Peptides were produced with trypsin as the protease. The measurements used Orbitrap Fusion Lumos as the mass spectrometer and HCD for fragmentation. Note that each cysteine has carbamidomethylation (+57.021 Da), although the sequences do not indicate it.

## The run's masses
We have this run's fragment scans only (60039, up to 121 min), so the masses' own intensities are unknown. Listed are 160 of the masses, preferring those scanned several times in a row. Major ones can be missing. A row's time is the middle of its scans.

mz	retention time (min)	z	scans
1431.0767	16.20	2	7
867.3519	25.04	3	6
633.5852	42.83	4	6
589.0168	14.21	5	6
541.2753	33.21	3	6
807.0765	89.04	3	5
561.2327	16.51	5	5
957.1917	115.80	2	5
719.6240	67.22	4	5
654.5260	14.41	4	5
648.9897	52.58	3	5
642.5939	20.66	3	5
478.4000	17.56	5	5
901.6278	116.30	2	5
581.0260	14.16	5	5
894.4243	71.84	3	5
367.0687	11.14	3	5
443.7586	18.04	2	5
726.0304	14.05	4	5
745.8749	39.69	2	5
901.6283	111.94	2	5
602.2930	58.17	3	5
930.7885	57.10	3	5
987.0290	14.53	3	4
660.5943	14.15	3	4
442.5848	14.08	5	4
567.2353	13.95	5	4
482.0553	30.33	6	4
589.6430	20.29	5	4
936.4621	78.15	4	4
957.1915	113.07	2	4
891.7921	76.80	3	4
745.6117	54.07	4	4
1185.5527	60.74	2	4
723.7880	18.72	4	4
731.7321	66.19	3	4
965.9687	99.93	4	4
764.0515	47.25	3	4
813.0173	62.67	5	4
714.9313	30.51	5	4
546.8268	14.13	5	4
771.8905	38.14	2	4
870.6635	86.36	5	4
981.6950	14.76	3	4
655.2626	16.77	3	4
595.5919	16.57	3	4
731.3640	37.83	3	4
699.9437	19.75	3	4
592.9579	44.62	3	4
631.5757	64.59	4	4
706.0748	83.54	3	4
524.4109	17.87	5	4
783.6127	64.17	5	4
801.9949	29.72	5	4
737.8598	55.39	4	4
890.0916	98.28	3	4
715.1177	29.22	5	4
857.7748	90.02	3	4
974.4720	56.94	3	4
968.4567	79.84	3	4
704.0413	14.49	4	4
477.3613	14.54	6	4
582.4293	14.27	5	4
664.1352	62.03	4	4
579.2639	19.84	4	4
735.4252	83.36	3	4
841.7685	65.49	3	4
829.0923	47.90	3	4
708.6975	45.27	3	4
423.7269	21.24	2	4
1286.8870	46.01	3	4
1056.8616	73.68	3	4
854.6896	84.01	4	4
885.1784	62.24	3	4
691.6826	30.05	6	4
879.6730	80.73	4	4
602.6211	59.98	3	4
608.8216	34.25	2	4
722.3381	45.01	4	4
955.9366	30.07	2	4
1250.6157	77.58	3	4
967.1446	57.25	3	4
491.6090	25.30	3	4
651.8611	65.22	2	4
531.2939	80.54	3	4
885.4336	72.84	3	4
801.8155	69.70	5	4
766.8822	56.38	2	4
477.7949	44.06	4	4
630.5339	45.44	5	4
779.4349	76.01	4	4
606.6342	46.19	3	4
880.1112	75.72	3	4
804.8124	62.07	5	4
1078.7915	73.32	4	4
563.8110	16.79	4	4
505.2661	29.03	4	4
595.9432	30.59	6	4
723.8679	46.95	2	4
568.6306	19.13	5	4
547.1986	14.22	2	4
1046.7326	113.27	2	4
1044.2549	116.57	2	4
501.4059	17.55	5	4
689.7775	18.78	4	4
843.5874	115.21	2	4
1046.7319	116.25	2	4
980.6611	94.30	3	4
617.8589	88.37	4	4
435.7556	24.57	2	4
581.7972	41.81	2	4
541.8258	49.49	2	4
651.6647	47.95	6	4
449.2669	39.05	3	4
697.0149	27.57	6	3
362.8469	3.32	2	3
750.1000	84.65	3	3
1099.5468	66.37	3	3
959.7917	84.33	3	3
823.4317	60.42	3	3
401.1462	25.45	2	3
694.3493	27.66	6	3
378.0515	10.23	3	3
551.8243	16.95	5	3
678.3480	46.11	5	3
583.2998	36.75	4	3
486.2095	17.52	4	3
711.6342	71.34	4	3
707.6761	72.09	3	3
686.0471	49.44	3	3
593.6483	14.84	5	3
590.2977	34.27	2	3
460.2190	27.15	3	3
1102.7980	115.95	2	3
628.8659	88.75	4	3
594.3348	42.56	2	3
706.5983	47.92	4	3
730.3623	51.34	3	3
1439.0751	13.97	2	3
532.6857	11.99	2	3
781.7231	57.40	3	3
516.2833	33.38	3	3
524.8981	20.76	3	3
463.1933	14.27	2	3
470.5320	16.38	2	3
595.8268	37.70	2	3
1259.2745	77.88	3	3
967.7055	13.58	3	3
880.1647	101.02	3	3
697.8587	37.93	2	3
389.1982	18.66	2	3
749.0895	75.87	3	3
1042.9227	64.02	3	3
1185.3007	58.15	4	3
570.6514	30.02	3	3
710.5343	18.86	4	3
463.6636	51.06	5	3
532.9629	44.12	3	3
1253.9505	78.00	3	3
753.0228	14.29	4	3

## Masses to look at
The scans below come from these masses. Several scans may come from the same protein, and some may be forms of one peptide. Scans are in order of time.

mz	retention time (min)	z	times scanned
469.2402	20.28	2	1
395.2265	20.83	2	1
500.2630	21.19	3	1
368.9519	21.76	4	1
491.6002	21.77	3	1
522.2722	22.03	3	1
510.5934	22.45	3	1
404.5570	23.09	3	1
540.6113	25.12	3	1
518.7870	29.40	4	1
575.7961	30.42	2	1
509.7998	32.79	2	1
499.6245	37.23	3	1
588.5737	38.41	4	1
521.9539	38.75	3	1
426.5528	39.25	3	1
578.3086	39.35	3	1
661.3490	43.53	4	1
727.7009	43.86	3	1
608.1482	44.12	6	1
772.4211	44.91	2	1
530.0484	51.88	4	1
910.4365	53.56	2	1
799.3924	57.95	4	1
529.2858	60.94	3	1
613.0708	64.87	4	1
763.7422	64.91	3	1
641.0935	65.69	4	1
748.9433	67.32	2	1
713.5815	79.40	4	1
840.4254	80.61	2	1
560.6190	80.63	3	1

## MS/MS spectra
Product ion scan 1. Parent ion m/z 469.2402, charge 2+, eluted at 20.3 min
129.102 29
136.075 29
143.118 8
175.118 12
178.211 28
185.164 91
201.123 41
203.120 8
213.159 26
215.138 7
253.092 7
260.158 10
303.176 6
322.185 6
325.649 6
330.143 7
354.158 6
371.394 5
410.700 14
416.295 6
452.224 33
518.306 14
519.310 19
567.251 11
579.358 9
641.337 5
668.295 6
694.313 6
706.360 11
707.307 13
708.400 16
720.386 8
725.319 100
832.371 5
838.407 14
Peptide: VLGTDGYGR [99%]
Fragment annotation:
175.118	y1
452.224	y4
567.251	y5
668.295	y6
725.319	y7
838.407	y8
213.159	b2
325.649	y6-H2O^2
707.307	y7-H2O
354.158	y7-H2O^2
410.700	y8-H2O^2
185.164	a2
136.075	Y immonium

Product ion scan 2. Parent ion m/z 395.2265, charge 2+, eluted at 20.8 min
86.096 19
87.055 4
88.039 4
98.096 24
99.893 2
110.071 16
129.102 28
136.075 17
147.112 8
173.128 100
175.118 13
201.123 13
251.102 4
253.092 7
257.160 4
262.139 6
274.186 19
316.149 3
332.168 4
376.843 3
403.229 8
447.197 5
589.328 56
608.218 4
Peptide: SISVEVR [70%]
Fragment annotation:
175.118	y1
274.186	y2
403.229	y3
589.328	y5
201.123	b2
257.160	y2-NH3
173.128	a2
316.149	int SVE
86.096	L/I immonium

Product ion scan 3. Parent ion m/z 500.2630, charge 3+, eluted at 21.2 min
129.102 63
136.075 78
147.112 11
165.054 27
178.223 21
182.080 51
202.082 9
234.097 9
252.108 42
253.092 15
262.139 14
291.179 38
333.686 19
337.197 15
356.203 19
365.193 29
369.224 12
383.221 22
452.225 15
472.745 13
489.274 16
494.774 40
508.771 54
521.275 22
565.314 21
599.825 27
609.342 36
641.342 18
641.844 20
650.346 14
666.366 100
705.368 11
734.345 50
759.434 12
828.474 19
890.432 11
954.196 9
Peptide: VYRASQQGTFSVR [50%]
Fragment annotation:
609.342	y5
666.366	y6
333.686	y6^2
705.368	b6
136.075	Y immonium

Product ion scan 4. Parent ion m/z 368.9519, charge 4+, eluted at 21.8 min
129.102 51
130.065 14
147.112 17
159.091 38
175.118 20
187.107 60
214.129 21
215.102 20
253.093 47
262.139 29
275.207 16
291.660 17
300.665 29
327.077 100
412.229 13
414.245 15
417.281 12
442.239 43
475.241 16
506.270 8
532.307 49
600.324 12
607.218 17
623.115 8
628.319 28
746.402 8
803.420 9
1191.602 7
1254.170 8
Peptide: GRVEWVDVDAAKK [99%]
Fragment annotation:
147.112	y1
275.207	y2
417.281	y4
532.307	y5
746.402	y7
214.129	b2
442.239	b4
628.319	b5
129.102	y1-H2O
414.245	a4
600.324	a5
159.091	W immonium

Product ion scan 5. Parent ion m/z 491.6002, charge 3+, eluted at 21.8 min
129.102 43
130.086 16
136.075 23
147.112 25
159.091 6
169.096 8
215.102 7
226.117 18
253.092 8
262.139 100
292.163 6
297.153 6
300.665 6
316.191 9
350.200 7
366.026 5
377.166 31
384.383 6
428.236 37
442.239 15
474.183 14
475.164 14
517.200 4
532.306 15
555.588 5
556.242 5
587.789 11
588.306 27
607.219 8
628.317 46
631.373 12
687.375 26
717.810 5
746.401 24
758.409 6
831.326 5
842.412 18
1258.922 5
Same neutral mass as scan 4, at another charge and at about the same time. Shared peaks include scan 4's b4, b5, y1, y5 and y7.
Peptide: GRVEWVDVDAAKK [99%]
Fragment annotation:
147.112	y1
532.306	y5
631.373	y6
316.191	y6^2
746.401	y7
442.239	b4
628.317	b5
842.412	b7
129.102	y1-H2O
130.086	y1-NH3
159.091	W immonium

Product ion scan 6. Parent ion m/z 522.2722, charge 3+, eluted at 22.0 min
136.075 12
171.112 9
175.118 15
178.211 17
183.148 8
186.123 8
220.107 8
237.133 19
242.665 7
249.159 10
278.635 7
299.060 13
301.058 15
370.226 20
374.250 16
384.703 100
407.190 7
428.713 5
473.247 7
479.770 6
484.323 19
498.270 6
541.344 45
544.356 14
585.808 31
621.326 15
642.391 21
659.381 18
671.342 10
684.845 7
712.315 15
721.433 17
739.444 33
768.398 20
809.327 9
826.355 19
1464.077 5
Peptide: NQHGFQNPTGPVIR [90%]
Fragment annotation:
175.118	y1
484.323	y4
242.665	y4^2
541.344	y5
642.391	y6
739.444	y7
370.226	y7^2
712.315	b6
826.355	b7
721.433	y7-H2O
809.327	b7-NH3

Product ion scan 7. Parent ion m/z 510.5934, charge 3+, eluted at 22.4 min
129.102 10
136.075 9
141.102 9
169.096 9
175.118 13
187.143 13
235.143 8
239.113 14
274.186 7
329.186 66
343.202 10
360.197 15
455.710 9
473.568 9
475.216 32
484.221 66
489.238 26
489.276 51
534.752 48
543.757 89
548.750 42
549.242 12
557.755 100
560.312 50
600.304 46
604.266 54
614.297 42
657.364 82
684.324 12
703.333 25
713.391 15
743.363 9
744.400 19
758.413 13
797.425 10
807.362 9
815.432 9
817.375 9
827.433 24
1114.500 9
Peptide: SERLNLNVDEQGR [99%]
Fragment annotation:
175.118	y1
360.197	y3
489.238	y4
604.266	y5
703.333	y6
817.375	y7
600.304	b5
713.391	b6
827.433	b7
Looks chimeric with: HTVYTHGNGFIASPANTVR (4+), giving b2 239.113, y2 274.186, y4 489.276, y5 560.312, y6 657.364, y7 744.400, y8 815.432, b10 1114.500

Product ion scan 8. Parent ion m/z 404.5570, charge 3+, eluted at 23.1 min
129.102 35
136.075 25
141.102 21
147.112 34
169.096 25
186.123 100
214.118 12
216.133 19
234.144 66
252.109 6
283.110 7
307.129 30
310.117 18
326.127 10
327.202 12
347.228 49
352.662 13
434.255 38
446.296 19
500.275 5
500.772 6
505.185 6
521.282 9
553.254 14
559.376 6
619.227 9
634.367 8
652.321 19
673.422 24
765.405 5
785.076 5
Peptide: NVMGHNLVISK [99%]
Fragment annotation:
147.112	y1
234.144	y2
347.228	y3
446.296	y4
559.376	y5
673.422	y6
434.255	y8^2
214.118	b2
129.102	y1-H2O
216.133	y2-H2O
186.123	a2
252.109	int HN
326.127	int MGH
327.202	int NLV

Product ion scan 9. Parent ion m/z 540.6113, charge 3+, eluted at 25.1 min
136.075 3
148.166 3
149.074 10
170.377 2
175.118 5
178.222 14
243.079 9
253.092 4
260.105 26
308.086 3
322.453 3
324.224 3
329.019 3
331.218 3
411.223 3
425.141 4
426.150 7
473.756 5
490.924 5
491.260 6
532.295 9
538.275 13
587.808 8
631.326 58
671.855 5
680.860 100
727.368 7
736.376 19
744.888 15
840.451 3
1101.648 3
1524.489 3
Peptide: MQVSVENTSALERR [99%]
Fragment annotation:
175.118	y1
331.218	y2
473.756	y8^2
538.275	y9^2
587.808	y10^2
631.326	y11^2
680.860	y12^2
744.888	y13^2
260.105	b2
671.855	y12-H2O^2
736.376	y13-NH3^2
243.079	b2-NH3

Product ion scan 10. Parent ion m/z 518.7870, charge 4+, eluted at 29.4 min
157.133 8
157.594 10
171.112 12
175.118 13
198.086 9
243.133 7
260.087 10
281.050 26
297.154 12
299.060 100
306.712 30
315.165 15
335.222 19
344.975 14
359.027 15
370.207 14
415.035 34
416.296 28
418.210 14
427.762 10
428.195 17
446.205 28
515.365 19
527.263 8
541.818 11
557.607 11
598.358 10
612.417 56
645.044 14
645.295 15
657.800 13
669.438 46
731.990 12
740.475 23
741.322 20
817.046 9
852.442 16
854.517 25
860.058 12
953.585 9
Peptide: GSLVLRDLDLLAEM(+15.99)ARQR [40%]
Fragment annotation:
175.118	y1
854.517	b8
427.762	b8^2
541.818	b10^2
598.358	b11^2

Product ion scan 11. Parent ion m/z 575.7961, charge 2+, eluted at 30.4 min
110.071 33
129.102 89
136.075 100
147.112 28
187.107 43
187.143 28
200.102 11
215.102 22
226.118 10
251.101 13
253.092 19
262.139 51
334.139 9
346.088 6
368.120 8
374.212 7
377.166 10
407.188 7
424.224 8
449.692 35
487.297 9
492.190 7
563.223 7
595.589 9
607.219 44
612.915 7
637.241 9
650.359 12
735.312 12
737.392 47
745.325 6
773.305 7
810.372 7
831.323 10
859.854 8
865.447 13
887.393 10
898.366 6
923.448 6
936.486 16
Peptide: DVAQSYLQAR [99%]
Fragment annotation:
374.212	y3
487.297	y4
650.359	y5
737.392	y6
865.447	y7
936.486	y8
215.102	b2
424.224	y7-H2O^2
187.107	a2
136.075	Y immonium

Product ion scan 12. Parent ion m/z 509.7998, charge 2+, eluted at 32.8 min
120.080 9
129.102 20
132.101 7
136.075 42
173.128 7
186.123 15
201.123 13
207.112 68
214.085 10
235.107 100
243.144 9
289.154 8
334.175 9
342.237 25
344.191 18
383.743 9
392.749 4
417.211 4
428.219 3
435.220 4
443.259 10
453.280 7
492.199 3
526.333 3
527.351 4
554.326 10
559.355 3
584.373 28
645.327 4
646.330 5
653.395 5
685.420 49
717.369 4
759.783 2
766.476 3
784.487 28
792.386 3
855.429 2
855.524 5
Peptide: YAVTGGKPIL [99%]
Fragment annotation:
132.101	y1
342.237	y3
527.351	y5
584.373	y6
685.420	y7
784.487	y8
392.749	y8^2
855.524	y9
235.107	b2
334.175	b3
435.220	b4
766.476	y8-H2O
383.743	y8-H2O^2
417.211	b4-H2O
207.112	a2
173.128	int VT-CO
186.123	int GK
201.123	int VT
243.144	int GGK
344.191	int TGGK
136.075	Y immonium

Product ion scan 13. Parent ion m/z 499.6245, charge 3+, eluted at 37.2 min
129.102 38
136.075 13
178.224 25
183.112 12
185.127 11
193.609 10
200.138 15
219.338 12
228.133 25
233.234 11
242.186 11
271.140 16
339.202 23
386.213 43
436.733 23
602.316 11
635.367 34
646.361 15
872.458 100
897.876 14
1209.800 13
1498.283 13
Peptide: LNGVLKPELFPGRG [90%]
Fragment annotation:
386.213	y4
193.609	y4^2
646.361	y6
872.458	y8
436.733	y8^2
635.367	y12^2
228.133	b2
200.138	a2
242.186	int LK
271.140	int NGV

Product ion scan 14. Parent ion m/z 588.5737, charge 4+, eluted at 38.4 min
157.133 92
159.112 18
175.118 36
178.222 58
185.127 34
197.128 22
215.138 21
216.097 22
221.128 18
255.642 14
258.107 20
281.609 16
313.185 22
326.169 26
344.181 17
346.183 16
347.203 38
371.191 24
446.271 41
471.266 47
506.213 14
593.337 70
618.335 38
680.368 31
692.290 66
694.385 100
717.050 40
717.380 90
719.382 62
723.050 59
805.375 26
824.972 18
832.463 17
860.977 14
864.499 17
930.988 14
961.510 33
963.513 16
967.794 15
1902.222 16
Peptide: AIQADGFKTLKEGQAVTFVATR [90%]
Fragment annotation:
175.118	y1
347.203	y3
446.271	y4
593.337	y5
694.385	y6
864.499	y8
824.972	y15^2
723.050	y20^3
185.127	b2
313.185	b3
680.368	b13^2
157.133	a2
197.128	int TL-H2O
215.138	int TL

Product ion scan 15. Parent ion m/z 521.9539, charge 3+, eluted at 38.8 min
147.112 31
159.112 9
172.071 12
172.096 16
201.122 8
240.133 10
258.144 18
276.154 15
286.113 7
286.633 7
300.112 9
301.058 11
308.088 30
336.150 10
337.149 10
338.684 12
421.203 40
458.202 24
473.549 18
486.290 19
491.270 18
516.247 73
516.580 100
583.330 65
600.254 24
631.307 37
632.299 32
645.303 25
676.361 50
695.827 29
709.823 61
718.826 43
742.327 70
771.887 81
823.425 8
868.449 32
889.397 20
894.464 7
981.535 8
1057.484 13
Peptide: GNNIALIFEKTSTR [90%]
Fragment annotation:
868.449	y7
981.535	y8
491.270	y8^2
172.071	b2
286.113	b3

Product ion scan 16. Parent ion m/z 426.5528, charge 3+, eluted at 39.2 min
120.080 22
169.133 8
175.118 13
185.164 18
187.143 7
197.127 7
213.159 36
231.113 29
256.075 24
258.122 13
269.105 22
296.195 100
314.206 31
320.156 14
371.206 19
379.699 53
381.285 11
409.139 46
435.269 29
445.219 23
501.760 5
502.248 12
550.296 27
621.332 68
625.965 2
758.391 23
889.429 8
Peptide: QFIMHAD(+14.02)FVR [60%] or QFIMHADFVR(+14.02) [15%]
Fragment annotation, taking the likeliest candidate:
175.118	y1
550.296	y4
621.332	y5
758.391	y6
379.699	y6^2
889.429	y7
445.219	y7^2
501.760	y8^2
258.122	b2-H2O
371.206	b3-H2O
502.248	b4-H2O
320.156	b5-H2O^2
269.105	int MH
120.080	F immonium

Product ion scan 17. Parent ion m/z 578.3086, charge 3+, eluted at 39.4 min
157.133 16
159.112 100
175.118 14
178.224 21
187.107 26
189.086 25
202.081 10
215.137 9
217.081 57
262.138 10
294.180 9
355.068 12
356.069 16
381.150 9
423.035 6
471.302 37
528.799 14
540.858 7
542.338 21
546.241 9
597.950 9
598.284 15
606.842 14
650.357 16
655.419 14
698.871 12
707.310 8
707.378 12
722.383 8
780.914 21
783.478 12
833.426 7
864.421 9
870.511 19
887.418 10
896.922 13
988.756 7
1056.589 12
Peptide: ATFNSGVWSQLAPAKR [99%]
Fragment annotation:
175.118	y1
471.302	y4
542.338	y5
655.419	y6
783.478	y7
870.511	y8
1056.589	y9
528.799	y9^2
606.842	y11^2
650.357	y12^2
707.378	y13^2
780.914	y14^2
698.871	y13-NH3^2

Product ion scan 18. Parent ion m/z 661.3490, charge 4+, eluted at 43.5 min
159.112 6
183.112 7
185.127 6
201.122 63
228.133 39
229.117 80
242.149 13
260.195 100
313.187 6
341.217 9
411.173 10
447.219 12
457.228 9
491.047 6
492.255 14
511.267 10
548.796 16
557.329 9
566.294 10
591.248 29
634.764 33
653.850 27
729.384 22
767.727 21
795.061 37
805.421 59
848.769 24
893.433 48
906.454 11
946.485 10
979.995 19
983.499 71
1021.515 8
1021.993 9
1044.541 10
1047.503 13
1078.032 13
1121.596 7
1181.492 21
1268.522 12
Peptide: VELDVKFDFDKSVVKPNSYGDIK [90%]
Fragment annotation:
260.195	y2
893.433	y8
447.219	y8^2
511.267	y9^2
653.850	y12^2
566.294	y15^3
906.454	y16^2
979.995	y17^2
729.384	y19^3
767.727	y20^3
805.421	y21^3
229.117	b2
457.228	b4
946.485	b8
795.061	b21^3
201.122	a2

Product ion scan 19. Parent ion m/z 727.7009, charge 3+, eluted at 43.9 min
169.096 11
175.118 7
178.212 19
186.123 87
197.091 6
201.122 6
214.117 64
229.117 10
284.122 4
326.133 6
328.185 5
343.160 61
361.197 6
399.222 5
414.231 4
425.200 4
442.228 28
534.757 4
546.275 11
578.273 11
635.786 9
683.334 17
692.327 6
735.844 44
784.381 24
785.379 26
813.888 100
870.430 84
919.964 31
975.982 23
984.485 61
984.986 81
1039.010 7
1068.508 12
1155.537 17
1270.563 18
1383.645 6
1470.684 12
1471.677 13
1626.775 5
Peptide: NVEVIGVSIDSHFTHNAWR [99%]
Fragment annotation:
175.118	y1
361.197	y2
546.275	y4
683.334	y5
784.381	y6
1068.508	y8
534.757	y8^2
1155.537	y9
578.273	y9^2
1270.563	y10
635.786	y10^2
1383.645	y11
692.327	y11^2
1470.684	y12
735.844	y12^2
785.379	y13^2
1626.775	y14
813.888	y14^2
870.430	y15^2
919.964	y16^2
984.485	y17^2
214.117	b2
343.160	b3
442.228	b4
197.091	b2-NH3
326.133	b3-NH3
425.200	b4-NH3
186.123	a2
414.231	a4
201.122	int SI
229.117	int VE
328.185	int VEV
399.222	int EVIG
984.986	y17^2 isotope
1471.677	y12 isotope

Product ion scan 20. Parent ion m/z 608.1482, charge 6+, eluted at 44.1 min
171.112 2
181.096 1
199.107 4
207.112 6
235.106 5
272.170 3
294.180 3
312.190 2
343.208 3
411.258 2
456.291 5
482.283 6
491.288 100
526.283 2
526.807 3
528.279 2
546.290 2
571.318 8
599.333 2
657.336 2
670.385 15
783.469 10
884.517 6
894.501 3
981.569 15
Peptide: no peptide assigned
Part of the spectrum fits: YAPTIVDLAPR (2+), giving b2 235.106, y2 272.170, y3 343.208, y4 456.291, b5 546.290, y5 571.318, y6 670.385, y7 783.469, y8 884.517, y9 981.569

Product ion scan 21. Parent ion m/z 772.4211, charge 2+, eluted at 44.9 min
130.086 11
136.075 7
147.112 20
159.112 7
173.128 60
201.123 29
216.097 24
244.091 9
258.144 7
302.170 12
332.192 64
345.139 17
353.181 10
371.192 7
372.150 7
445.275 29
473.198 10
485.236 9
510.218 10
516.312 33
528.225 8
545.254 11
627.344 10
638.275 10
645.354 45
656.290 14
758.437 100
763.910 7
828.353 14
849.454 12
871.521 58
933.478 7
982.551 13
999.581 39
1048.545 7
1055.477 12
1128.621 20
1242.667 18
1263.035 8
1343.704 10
Peptide: SLTNEQIIEAIGQK [99%]
Fragment annotation:
147.112	y1
332.192	y3
445.275	y4
516.312	y5
645.354	y6
758.437	y7
871.521	y8
999.581	y9
1128.621	y10
1242.667	y11
1343.704	y12
201.123	b2
302.170	b3
545.254	b5
130.086	y1-NH3
258.144	y2-NH3
627.344	y6-H2O
982.551	y9-NH3
528.225	b5-NH3
656.290	b6-NH3
173.128	a2
763.910	prec-NH3^2
216.097	int TN
244.091	int NE
345.139	int TNE
353.181	int EQI-H2O
371.192	int EQI
372.150	int NEQ
473.198	int TNEQ
485.236	int NEQI

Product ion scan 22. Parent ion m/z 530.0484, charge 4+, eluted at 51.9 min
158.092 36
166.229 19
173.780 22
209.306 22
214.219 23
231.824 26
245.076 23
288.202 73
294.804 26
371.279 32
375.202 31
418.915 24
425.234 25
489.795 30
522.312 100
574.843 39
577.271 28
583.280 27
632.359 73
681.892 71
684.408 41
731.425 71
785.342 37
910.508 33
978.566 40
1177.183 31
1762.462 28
Peptide: NALDEIVVDGIKTNIPLHR [90%]
Fragment annotation:
522.312	y4
489.795	y8^2
574.843	y10^2
632.359	y11^2
681.892	y12^2
731.425	y13^2
158.092	a2
245.076	int DE

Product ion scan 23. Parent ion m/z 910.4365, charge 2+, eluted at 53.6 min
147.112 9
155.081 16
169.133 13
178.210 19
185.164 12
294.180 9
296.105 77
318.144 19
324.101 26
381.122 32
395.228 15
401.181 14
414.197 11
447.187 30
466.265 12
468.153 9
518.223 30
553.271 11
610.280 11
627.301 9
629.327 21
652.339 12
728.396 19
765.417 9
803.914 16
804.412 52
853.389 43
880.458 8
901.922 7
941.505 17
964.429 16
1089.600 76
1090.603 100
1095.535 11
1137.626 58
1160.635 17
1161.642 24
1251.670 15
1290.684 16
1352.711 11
Peptide: CYGSTNPVNVVYATFK [99%]
Fragment annotation:
147.112	y1
294.180	y2
395.228	y3
466.265	y4
629.327	y5
728.396	y6
941.505	y8
1137.626	y10
1251.670	y11
1352.711	y12
324.101	b2
381.122	b3
468.153	b4
296.105	a2
901.922	prec-NH3^2

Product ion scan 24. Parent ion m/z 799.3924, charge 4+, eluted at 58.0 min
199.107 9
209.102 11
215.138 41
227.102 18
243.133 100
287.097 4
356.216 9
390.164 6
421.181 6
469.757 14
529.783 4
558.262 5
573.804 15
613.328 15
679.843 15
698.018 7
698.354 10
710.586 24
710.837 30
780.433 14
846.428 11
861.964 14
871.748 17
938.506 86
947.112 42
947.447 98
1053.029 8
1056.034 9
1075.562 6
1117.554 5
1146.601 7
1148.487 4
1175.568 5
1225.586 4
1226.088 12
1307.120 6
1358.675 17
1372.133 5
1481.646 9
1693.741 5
Peptide: no peptide assigned

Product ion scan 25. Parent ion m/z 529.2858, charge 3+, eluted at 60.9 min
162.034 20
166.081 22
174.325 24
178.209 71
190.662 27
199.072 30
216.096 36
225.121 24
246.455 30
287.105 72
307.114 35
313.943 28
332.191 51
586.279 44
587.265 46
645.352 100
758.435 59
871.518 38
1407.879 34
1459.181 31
Relative to scan 21, the neutral mass is about 42.01 Da heavier. The peaks in common include scan 21's y3, y6, y7 and y8. Shifted by that mass: scan 21's b5 to 587.265.
Peptide: (+42.01)-SLTNEQIIEAIGQK [90%]
Fragment annotation:
332.191	y3
645.352	y6
758.435	y7
871.518	y8
587.265	b5
225.121	b2-H2O

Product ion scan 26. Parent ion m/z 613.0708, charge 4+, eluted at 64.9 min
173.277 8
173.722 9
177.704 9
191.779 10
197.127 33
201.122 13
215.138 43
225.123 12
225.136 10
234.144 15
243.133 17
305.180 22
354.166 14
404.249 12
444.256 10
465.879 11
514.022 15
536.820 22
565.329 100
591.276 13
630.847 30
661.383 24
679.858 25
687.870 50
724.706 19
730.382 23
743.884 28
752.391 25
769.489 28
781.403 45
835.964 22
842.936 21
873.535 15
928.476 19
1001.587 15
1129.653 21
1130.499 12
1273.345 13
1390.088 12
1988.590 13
Peptide: EIELKDAFENMGAQLVKEVASK [99%]
Fragment annotation:
234.144	y2
305.180	y3
404.249	y4
661.383	y6
873.535	y8
1001.587	y9
536.820	y10^2
1129.653	y11
565.329	y11^2
630.847	y12^2
687.870	y13^2
752.391	y14^2
243.133	b2
743.884	y14-NH3^2
225.123	b2-H2O
354.166	b3-H2O
781.403	b7-H2O
928.476	b8-H2O
215.138	a2

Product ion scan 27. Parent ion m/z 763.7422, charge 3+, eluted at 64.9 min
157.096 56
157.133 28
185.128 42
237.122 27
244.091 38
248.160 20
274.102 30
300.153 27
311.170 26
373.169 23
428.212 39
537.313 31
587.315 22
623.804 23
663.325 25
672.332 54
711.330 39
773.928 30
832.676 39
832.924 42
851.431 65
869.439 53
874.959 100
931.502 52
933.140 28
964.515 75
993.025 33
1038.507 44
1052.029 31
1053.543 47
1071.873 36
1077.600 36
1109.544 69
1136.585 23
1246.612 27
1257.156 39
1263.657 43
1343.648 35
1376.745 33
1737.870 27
Peptide: IADQISDAVLDAIIAQDKYAR [99%]
Fragment annotation:
537.313	y4
851.431	y7
964.515	y8
1077.600	y9
1263.657	y11
1376.745	y12
773.928	y14^2
874.959	y16^2
931.502	y17^2
185.128	b2
300.153	b3
428.212	b4
157.133	a2
274.102	int SDA
373.169	int SDAV

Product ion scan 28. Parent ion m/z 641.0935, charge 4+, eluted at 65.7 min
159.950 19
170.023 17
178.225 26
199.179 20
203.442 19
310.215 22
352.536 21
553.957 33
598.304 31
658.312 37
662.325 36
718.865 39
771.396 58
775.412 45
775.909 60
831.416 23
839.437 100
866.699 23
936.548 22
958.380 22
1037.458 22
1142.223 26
Peptide: KGATGENLLQLLECRLDNVVYR [90%]
Fragment annotation:
662.325	y10^2
718.865	y11^2
775.412	y12^2
839.437	y13^2
658.312	b7
771.396	b8
775.909	y12^2 isotope

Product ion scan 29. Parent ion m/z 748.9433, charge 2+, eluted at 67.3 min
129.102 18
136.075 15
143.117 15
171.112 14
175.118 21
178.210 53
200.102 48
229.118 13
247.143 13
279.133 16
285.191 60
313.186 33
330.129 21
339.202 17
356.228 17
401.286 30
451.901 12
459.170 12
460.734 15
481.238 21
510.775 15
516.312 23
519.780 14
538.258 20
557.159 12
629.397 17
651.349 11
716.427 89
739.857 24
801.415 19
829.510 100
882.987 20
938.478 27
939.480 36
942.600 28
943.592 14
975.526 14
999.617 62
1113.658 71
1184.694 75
Peptide: AAGLANGLLSIDLLR [99%]
Fragment annotation:
175.118	y1
401.286	y3
516.312	y4
629.397	y5
716.427	y6
829.510	y7
942.600	y8
999.617	y9
1113.658	y10
1184.694	y11
200.102	b3
313.186	b4
481.238	b6-NH3
538.258	b7-NH3
651.349	b8-NH3
285.191	a4
143.117	int GL-CO
171.112	int GL
229.118	int ID

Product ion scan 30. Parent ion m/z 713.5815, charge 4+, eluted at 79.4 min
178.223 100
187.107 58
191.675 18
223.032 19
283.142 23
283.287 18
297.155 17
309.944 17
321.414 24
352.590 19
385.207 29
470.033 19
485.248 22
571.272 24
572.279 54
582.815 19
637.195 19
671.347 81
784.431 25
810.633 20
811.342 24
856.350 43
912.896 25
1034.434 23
Peptide: RYPAFADFHGMEECIDQIVSYFR [90%]
Fragment annotation:
485.248	y3
572.279	y4
671.347	y5
784.431	y6
856.350	b14^2
912.896	b15^2
1034.434	b17^2

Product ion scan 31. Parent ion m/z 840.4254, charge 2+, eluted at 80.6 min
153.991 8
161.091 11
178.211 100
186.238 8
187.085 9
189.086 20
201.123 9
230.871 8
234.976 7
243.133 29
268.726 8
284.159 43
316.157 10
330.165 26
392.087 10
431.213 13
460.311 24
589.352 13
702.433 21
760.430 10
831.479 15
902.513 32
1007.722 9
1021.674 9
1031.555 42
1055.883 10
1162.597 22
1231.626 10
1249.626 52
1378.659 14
Peptide: TSLESMEAEIESLLK [99%]
Fragment annotation:
460.311	y4
589.352	y5
702.433	y6
831.479	y7
902.513	y8
1031.555	y9
1162.597	y10
1249.626	y11
1378.659	y12
189.086	b2
431.213	b4
1231.626	y11-H2O
284.159	b3-H2O
161.091	a2
201.123	int SL
243.133	int LE
330.165	int SLE

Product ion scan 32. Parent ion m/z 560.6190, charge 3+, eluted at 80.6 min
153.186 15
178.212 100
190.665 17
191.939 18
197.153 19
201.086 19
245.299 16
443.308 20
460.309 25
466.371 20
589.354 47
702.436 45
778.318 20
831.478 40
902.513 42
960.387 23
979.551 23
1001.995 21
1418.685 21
Same neutral mass as scan 31, in a different charge state and at about the same time. Recurring here: that scan's y4, y5, y6, y7 and y8.
Peptide: TSLESMEAEIESLLK [90%]
Fragment annotation:
460.309	y4
589.354	y5
702.436	y6
831.478	y7
902.513	y8
778.318	b7
960.387	b9-H2O
201.086	int EA

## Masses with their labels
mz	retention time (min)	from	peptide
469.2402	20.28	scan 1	VLGTDGYGR
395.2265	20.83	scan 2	SISVEVR (uncertain)
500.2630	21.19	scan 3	VYRASQQGTFSVR (uncertain)
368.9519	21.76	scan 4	GRVEWVDVDAAKK
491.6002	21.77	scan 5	GRVEWVDVDAAKK
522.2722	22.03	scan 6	NQHGFQNPTGPVIR
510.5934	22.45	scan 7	SERLNLNVDEQGR
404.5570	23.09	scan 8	NVMGHNLVISK
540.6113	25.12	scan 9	MQVSVENTSALERR
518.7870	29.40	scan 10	GSLVLRDLDLLAEM(+15.99)ARQR (only a guess)
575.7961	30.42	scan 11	DVAQSYLQAR
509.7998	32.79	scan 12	YAVTGGKPIL
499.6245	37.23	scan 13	LNGVLKPELFPGRG
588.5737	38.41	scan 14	AIQADGFKTLKEGQAVTFVATR
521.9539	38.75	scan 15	GNNIALIFEKTSTR
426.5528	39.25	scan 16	QFIMHAD(+14.02)FVR (uncertain)
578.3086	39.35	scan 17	ATFNSGVWSQLAPAKR
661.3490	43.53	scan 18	VELDVKFDFDKSVVKPNSYGDIK
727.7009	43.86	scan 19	NVEVIGVSIDSHFTHNAWR
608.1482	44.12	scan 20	not assigned
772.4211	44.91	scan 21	SLTNEQIIEAIGQK
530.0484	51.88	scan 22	NALDEIVVDGIKTNIPLHR
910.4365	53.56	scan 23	CYGSTNPVNVVYATFK
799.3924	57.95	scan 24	not assigned
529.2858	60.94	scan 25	(+42.01)-SLTNEQIIEAIGQK
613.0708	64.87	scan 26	EIELKDAFENMGAQLVKEVASK
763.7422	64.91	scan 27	IADQISDAVLDAIIAQDKYAR
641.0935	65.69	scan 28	KGATGENLLQLLECRLDNVVYR
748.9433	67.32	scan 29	AAGLANGLLSIDLLR
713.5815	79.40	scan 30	RYPAFADFHGMEECIDQIVSYFR
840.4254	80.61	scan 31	TSLESMEAEIESLLK
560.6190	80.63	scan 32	TSLESMEAEIESLLK